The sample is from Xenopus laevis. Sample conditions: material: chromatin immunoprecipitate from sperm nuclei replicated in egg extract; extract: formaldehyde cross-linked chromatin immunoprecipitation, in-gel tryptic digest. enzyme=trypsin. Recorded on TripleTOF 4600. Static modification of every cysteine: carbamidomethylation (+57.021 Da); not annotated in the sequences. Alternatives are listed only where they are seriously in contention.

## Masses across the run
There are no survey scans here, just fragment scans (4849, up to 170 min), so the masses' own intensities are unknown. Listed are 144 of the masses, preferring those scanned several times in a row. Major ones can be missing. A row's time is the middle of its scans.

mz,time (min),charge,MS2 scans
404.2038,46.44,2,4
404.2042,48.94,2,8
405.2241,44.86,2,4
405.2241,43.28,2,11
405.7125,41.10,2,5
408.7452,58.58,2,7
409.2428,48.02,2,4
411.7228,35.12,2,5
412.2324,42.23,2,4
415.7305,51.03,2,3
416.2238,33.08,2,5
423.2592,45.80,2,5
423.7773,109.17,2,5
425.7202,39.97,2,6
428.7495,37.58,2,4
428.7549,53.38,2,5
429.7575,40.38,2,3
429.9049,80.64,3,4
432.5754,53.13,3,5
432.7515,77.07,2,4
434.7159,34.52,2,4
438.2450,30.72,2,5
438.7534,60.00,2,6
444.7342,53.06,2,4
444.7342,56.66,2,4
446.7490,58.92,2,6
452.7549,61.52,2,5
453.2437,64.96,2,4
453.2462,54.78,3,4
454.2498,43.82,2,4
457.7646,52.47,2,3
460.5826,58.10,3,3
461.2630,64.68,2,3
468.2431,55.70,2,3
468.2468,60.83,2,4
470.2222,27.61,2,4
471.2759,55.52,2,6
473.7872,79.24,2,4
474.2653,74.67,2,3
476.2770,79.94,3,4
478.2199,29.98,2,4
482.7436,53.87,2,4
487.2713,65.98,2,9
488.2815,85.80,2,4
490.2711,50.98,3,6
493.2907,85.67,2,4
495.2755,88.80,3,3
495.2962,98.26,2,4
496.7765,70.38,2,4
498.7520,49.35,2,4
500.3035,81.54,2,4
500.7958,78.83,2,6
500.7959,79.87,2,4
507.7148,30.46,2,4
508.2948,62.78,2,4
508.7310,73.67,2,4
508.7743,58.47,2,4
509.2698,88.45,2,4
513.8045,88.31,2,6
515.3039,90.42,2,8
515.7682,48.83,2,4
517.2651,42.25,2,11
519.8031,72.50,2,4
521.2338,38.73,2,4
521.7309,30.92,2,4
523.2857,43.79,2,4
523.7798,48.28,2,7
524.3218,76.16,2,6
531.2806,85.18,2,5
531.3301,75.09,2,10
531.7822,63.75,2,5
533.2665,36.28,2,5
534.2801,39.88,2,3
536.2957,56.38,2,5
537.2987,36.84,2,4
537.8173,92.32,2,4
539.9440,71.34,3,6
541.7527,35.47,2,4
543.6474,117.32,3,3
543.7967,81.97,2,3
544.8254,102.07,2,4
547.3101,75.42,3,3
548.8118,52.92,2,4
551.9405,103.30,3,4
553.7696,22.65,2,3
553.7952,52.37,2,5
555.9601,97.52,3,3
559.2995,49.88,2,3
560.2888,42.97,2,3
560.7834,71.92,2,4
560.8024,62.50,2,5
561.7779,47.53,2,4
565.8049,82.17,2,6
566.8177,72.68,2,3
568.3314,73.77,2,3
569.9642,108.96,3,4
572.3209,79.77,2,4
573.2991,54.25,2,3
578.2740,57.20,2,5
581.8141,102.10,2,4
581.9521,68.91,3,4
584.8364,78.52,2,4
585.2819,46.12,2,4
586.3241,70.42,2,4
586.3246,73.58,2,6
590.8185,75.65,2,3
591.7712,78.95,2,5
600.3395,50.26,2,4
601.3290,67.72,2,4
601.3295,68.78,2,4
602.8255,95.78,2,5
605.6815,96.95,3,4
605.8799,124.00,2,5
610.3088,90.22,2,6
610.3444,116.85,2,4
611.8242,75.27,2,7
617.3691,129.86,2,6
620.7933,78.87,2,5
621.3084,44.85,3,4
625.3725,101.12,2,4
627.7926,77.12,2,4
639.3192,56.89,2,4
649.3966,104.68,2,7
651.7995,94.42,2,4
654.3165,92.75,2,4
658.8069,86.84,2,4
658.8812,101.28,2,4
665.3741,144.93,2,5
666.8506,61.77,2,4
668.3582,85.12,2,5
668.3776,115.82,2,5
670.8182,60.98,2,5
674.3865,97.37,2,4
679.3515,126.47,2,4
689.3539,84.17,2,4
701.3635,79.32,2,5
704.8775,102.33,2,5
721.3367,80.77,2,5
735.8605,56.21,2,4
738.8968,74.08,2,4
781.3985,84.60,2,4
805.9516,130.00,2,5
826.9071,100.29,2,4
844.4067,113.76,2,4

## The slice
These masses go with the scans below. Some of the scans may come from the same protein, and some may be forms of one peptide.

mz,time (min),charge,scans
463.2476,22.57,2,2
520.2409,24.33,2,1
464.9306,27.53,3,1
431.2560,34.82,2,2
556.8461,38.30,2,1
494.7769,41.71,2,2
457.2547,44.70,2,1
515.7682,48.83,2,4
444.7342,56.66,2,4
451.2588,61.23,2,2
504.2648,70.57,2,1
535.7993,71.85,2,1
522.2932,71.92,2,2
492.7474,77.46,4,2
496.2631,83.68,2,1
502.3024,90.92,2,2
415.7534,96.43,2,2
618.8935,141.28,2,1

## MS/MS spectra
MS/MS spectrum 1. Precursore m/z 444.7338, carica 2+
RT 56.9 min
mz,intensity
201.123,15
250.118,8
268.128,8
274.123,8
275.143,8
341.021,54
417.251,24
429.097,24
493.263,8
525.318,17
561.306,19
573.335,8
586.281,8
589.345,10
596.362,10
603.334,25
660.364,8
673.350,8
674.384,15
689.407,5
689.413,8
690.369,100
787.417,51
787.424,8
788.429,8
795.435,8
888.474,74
Interpreted peaks: 417.251 is y3 | 603.334 is y4 | 690.369 is y5 | 787.417 is y6 | 268.128 is b3-H2O
Peptide call: TPSWIER
Certainty: 95%

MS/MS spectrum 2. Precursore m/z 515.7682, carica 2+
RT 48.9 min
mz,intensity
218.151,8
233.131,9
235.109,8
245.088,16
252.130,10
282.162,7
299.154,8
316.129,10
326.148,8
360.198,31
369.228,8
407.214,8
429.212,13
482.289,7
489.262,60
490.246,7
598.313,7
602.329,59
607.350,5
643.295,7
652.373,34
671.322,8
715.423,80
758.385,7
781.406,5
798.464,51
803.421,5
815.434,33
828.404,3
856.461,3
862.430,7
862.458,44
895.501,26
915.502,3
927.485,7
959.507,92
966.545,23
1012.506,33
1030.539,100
Interpreted peaks: 360.198 is y3 | 602.329 is y5 | 715.423 is y6 | 862.458 is y7 | 959.507 is y8 | 316.129 is b3 | 429.212 is b4 | 895.501 is y8-CH4SO | 607.350 is b6-CH4SO | 1030.539 is prec
Peptide call: APM[Oxidation]LLEGQR
Certainty: 98%

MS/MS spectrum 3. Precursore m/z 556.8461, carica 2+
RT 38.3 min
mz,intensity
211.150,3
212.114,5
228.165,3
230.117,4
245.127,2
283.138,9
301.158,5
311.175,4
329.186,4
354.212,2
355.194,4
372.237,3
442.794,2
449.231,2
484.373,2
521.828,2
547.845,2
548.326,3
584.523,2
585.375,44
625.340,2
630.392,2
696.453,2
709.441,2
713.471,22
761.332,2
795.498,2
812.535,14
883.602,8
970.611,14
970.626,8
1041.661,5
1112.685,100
Interpreted peaks: 585.375 is y5 | 713.471 is y6 | 812.535 is y7 | 970.611 is y9 | 1041.661 is y10 | 230.117 is b3 | 301.158 is b4 | 245.127 is y2-NH3 | 696.453 is y6-NH3 | 795.498 is y7-NH3 | 283.138 is b4-H2O | 547.845 is prec-H2O(2+) | 548.326 is prec-NH3(2+) | 1112.685 is prec | 329.186 is internal ASAV
Peptide call: AASAVKPILSR
Certainty: 99%

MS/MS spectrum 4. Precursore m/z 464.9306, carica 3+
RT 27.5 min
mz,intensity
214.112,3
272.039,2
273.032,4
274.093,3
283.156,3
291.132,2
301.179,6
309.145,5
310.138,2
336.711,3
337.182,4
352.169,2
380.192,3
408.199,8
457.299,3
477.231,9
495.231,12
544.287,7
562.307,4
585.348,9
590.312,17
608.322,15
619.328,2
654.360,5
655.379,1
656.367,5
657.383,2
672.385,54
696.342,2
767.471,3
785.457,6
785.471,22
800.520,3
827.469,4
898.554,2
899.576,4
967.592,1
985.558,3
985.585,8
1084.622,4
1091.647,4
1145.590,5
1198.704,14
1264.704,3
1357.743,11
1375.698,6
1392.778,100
Interpreted peaks: 457.299 is y4 | 585.348 is y5 | 672.385 is y6 | 785.457 is y7 | 898.554 is y8 | 985.585 is y9 | 1198.704 is y11 | 408.199 is b4 | 495.231 is b5 | 608.322 is b6 | 654.360 is y6-H2O | 767.471 is y7-H2O | 967.592 is y9-H2O | 477.231 is b5-H2O | 590.312 is b6-H2O | 1392.778 is prec
Peptide call: GHNVSIISQRPGK
Certainty: 99%

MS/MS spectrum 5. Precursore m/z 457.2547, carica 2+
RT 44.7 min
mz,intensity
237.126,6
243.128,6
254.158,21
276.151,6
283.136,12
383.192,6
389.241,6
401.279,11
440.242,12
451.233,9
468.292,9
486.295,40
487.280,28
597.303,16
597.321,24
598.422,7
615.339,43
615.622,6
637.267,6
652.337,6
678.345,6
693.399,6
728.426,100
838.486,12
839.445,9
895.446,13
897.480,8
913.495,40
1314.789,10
Interpreted peaks: 389.241 is y3 | 486.295 is y4 | 615.339 is y5 | 728.426 is y6
Peptide call: GQLEPLEK
Certainty: 99%

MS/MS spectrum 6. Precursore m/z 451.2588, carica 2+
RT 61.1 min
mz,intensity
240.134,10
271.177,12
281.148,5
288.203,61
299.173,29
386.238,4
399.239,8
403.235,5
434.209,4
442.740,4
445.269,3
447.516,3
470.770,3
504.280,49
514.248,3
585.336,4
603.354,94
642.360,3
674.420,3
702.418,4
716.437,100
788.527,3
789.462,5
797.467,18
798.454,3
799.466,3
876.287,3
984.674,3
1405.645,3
Interpreted peaks: 288.203 is y2 | 403.235 is y3 | 504.280 is y4 | 603.354 is y5 | 716.437 is y6 | 299.173 is b3 | 585.336 is y5-H2O | 271.177 is a3 | 442.740 is prec-NH3(2+)
Peptide call: NALVTDLR
Certainty: 99%

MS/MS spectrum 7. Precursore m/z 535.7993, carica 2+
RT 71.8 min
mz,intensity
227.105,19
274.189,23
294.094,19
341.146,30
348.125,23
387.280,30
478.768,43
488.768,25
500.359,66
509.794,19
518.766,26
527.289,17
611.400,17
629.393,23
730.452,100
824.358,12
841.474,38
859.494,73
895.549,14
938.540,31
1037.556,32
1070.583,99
Interpreted peaks: 274.189 is y2 | 387.280 is y3 | 500.359 is y4 | 629.393 is y5 | 730.452 is y6 | 859.494 is y7 | 478.768 is y8(2+) | 341.146 is b3 | 611.400 is y5-H2O | 841.474 is y7-H2O | 938.540 is y8-H2O | 527.289 is prec-NH3(2+) | 227.105 is internal PE
Peptide call: NPETELLVR
Certainty: 99%

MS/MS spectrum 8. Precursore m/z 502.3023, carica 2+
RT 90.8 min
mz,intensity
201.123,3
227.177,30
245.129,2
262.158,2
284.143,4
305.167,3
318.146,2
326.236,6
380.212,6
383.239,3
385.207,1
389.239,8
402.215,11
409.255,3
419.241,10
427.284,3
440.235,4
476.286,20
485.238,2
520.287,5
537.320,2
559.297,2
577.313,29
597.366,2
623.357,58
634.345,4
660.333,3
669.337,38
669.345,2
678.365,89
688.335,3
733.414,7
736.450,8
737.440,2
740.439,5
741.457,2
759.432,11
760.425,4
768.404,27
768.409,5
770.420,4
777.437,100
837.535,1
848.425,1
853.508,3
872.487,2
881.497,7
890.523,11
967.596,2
Interpreted peaks: 419.241 is y3 | 520.287 is y4 | 577.313 is y5 | 678.365 is y6 | 777.437 is y7 | 890.523 is y8 | 227.177 is b2 | 427.284 is b4 | 305.167 is y2-NH3 | 402.215 is y3-NH3 | 559.297 is y5-H2O | 759.432 is y7-H2O | 380.212 is y7-H2O(2+) | 872.487 is y8-H2O | 201.123 is internal VT | 245.129 is internal PF
Peptide call: LLVTGTPFR
Certainty: 99%

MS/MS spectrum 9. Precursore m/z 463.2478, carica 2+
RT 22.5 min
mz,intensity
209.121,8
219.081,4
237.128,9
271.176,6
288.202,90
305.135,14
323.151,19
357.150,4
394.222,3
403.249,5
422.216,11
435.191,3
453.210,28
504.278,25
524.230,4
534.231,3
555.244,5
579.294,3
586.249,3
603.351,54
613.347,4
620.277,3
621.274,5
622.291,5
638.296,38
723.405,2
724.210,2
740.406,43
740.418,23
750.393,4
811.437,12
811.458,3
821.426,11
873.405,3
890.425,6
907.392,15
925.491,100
Interpreted peaks: 288.202 is y2 | 504.278 is y4 | 603.351 is y5 | 740.406 is y6 | 811.437 is y7 | 323.151 is b3 | 422.216 is b4 | 638.296 is b6 | 271.176 is y2-NH3 | 305.135 is b3-H2O | 620.277 is b6-H2O | 621.274 is b6-NH3 | 394.222 is a4 | 925.491 is prec | 453.210 is internal HVTD
Peptide call: NAHVTDLR
Certainty: 99%

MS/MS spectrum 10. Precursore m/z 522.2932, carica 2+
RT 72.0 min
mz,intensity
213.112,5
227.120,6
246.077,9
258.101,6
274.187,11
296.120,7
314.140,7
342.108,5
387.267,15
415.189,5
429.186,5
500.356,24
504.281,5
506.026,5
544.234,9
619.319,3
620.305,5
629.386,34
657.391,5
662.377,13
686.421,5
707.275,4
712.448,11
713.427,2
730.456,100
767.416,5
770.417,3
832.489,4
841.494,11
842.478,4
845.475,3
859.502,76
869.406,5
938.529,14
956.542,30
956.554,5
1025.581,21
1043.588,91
Interpreted peaks: 274.187 is y2 | 387.267 is y3 | 500.356 is y4 | 629.386 is y5 | 730.456 is y6 | 859.502 is y7 | 956.542 is y8 | 314.140 is b3 | 415.189 is b4 | 544.234 is b5 | 712.448 is y6-H2O | 713.427 is y6-NH3 | 841.494 is y7-H2O | 842.478 is y7-NH3 | 938.529 is y8-H2O | 296.120 is b3-H2O
Peptide call: SPETELLVR
Certainty: 99%

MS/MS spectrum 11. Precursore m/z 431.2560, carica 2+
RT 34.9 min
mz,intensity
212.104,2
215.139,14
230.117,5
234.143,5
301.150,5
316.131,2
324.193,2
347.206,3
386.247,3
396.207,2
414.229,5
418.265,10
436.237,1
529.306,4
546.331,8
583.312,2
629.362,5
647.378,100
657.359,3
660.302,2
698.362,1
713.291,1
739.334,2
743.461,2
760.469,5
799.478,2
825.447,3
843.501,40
Interpreted peaks: 234.143 is y2 | 418.265 is y4 | 546.331 is y5 | 647.378 is y6 | 324.193 is y6(2+) | 760.469 is y7 | 215.139 is b2 | 529.306 is y5-NH3 | 629.362 is y6-H2O | 698.362 is b7-NH3 | 212.104 is internal TQ-H2O | 230.117 is internal TQ
Peptide call: TLTQAISK
Certainty: 99%

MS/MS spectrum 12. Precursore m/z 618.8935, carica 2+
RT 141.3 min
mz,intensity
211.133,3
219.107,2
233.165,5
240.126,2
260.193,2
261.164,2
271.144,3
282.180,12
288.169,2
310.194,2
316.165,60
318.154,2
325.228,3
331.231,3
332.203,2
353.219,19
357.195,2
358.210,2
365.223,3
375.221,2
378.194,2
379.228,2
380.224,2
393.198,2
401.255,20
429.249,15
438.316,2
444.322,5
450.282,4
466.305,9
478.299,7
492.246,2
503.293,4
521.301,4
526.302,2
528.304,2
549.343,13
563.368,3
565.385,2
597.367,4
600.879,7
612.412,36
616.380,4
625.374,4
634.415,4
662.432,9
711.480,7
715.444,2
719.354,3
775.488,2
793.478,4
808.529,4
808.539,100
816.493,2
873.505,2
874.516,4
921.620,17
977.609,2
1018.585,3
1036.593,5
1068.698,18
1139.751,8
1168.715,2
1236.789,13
Interpreted peaks: 260.193 is y2 | 331.231 is y3 | 444.322 is y4 | 612.412 is y6 | 711.480 is y7 | 808.529 is y8 | 921.620 is y9 | 1068.698 is y10 | 316.165 is b3 | 429.249 is b4 | 526.302 is b5 | 625.374 is b6 | 288.169 is a3 | 401.255 is a4 | 282.180 is internal PAL | 353.219 is internal PALA | 466.305 is internal PALAI | 549.343 is internal PVPALA
Peptide call: PAFLPVPALAIK
Certainty: 99%

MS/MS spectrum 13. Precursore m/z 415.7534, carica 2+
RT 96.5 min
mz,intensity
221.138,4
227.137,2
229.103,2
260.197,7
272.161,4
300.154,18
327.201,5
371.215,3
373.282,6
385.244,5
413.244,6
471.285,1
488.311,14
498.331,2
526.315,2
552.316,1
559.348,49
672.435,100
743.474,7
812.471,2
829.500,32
Interpreted peaks: 260.197 is y2 | 373.282 is y3 | 488.311 is y4 | 559.348 is y5 | 672.435 is y6 | 743.474 is y7 | 272.161 is b3 | 471.285 is y4-NH3 | 413.244 is internal LADL
Peptide call: SALADLLK
Certainty: 99%

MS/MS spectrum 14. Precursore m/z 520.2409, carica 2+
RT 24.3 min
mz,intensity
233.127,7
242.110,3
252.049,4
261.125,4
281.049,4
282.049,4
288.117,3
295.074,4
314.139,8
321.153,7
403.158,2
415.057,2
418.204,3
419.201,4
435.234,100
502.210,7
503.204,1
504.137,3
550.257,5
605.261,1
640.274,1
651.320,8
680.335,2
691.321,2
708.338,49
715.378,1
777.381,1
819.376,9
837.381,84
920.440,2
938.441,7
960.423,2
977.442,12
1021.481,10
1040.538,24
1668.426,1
Interpreted peaks: 435.234 is y3 | 550.257 is y4 | 651.320 is y5 | 708.338 is y6 | 837.381 is y7 | 419.201 is y7(2+) | 938.441 is y8 | 321.153 is y2-NH3 | 418.204 is y3-NH3 | 691.321 is y6-NH3 | 819.376 is y7-H2O | 314.139 is b3-H2O | 261.125 is internal PY
Peptide call: TTEGTDPYR
Certainty: 99%

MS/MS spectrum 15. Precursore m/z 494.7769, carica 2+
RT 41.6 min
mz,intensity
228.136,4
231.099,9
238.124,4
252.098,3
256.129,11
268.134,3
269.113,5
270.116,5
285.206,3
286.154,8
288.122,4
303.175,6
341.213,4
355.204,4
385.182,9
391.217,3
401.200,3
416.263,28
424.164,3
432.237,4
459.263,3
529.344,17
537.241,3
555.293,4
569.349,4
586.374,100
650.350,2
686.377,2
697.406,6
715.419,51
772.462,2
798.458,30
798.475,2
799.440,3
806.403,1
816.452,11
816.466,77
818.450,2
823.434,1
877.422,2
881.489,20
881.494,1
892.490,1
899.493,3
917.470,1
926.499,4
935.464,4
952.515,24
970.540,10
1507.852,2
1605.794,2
Interpreted peaks: 303.175 is y2 | 416.263 is y3 | 529.344 is y4 | 586.374 is y5 | 715.419 is y6 | 816.452 is y7 | 459.263 is y8(2+) | 686.377 is b7 | 286.154 is y2-NH3 | 569.349 is y5-NH3 | 697.406 is y6-H2O | 798.458 is y7-H2O | 799.440 is y7-NH3 | 899.493 is y8-H2O | 256.129 is b3-H2O | 231.099 is internal TE | 288.122 is internal TEG
Peptide call: ATTEGLIQR
Certainty: 99%

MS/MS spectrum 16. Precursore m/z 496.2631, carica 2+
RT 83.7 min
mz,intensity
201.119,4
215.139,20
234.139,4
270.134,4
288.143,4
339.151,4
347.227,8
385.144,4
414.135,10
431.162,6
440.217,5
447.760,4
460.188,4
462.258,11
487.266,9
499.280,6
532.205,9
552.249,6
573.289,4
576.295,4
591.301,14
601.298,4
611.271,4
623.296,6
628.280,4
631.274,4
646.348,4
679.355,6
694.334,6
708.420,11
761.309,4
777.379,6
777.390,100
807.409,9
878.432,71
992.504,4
Interpreted peaks: 347.227 is y3 | 462.258 is y4 | 591.301 is y5 | 777.379 is y6 | 878.432 is y7 | 215.139 is b2 | 573.289 is y5-H2O | 532.205 is internal TWED
Peptide call: ITWEDISK
Certainty: 99%

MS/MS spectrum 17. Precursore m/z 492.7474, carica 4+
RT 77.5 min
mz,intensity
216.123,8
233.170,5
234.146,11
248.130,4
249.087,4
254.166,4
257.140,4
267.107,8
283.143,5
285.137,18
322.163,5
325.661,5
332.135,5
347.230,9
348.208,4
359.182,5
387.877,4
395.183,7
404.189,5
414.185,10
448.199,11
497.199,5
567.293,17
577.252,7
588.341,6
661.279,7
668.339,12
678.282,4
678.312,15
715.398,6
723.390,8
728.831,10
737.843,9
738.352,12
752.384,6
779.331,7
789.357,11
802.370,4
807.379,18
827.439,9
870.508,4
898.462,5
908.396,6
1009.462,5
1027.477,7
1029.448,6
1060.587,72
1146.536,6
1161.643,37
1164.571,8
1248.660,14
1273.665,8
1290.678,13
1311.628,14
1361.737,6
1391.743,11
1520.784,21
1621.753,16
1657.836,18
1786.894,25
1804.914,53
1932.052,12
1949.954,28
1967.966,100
Interpreted peaks: 234.146 is y2 | 347.230 is y3 | 1060.587 is y9 | 1161.643 is y10 | 387.877 is y10(3+) | 1290.678 is y11 | 1391.743 is y12 | 1520.784 is y13 | 1657.836 is y14 | 1804.914 is y15 | 448.199 is b3 | 577.252 is b4 | 678.282 is b5 | 908.396 is b7 | 737.843 is b12(2+) | 1621.753 is b13 | 1273.665 is y11-NH3 | 752.384 is y13-NH3(2+) | 1786.894 is y15-H2O | 728.831 is b12-H2O(2+) | 802.370 is b13-H2O(2+) | 283.143 is a2 | 1967.966 is prec | 254.166 is internal PR | 257.140 is internal FH-CO | 285.137 is internal FH | 414.185 is internal FHE | 567.293 is internal PRPTD
Peptide call: YFHETETPRPTDFLSK
Certainty: 99%

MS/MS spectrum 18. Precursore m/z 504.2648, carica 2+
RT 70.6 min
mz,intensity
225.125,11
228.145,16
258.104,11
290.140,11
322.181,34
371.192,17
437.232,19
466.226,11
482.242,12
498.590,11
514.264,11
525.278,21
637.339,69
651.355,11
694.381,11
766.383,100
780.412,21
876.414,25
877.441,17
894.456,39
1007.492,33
Interpreted peaks: 290.140 is y2 | 637.339 is y5 | 766.383 is y6 | 371.192 is b3 | 876.414 is y7-H2O | 225.125 is b2-NH3
Peptide call: LQEISFDR
Certainty: 50%
Competing matches: something else (50%)

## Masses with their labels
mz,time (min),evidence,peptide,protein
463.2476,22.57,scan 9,NAHVTDLR,ndufa6.S
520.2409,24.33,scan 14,TTEGTDPYR,Neutral alpha-glucosidase AB (A0A974D4G3)
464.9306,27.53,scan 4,GHNVSIISQRPGK,Epimerase family protein SDR39U1 (A0A974DTY2)
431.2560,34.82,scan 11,TLTQAISK,Epimerase family protein SDR39U1 (A0A974DTY2)
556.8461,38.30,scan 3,AASAVKPILSR,ndufa6.S
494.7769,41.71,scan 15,ATTEGLIQR,Neutral alpha-glucosidase AB (A0A974D4G3)
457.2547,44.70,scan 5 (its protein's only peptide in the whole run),GQLEPLEK,Calcium uniporter protein (A1L3H0) (rests on one peptide)
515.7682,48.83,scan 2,APM[Oxidation]LLEGQR,Epimerase family protein SDR39U1 (A0A974DTY2)
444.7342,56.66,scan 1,TPSWIER,Neutral alpha-glucosidase AB (A0A974D4G3)
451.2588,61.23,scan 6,NALVTDLR,a variant or close relative of ndufa6.S
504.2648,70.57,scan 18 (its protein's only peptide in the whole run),LQEISFDR (only a guess),"lnpk, if the peptide is right (rests on one peptide)"
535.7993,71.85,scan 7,NPETELLVR,a variant or close relative of Neutral alpha-glucosidase AB (A0A974D4G3)
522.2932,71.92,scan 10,SPETELLVR,Neutral alpha-glucosidase AB (A0A974D4G3)
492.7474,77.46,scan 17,YFHETETPRPTDFLSK,ndufa6.S
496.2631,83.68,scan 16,ITWEDISK,Epimerase family protein SDR39U1 (A0A974DTY2)
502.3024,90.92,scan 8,LLVTGTPFR,Neutral alpha-glucosidase AB (A0A974D4G3)
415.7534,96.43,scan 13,SALADLLK,Epimerase family protein SDR39U1 (A0A974DTY2)
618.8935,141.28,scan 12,PAFLPVPALAIK,Epimerase family protein SDR39U1 (A0A974DTY2)

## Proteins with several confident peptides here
- Scans 1, 7, 8, 10, 14 and 15: 6 peptides of Neutral alpha-glucosidase AB (XELAEV_18022257mg, A0A974D4G3) or of its close relatives.
- Scans 2, 4, 11, 12, 13 and 16: 6 peptides of Epimerase family protein SDR39U1 (XELAEV_18010298mg, A0A974DTY2). These scans cover residues 24-36, 39-46, 88-95, 246-257, 265-273 and 293-300 of its 300 residues.
- Scans 3, 6, 9 and 17: 4 peptides of NADH dehydrogenase [ubiquinone] 1 alpha subcomplex subunit 6 (ndufa6.S, Q5HZN3) or of its close relatives.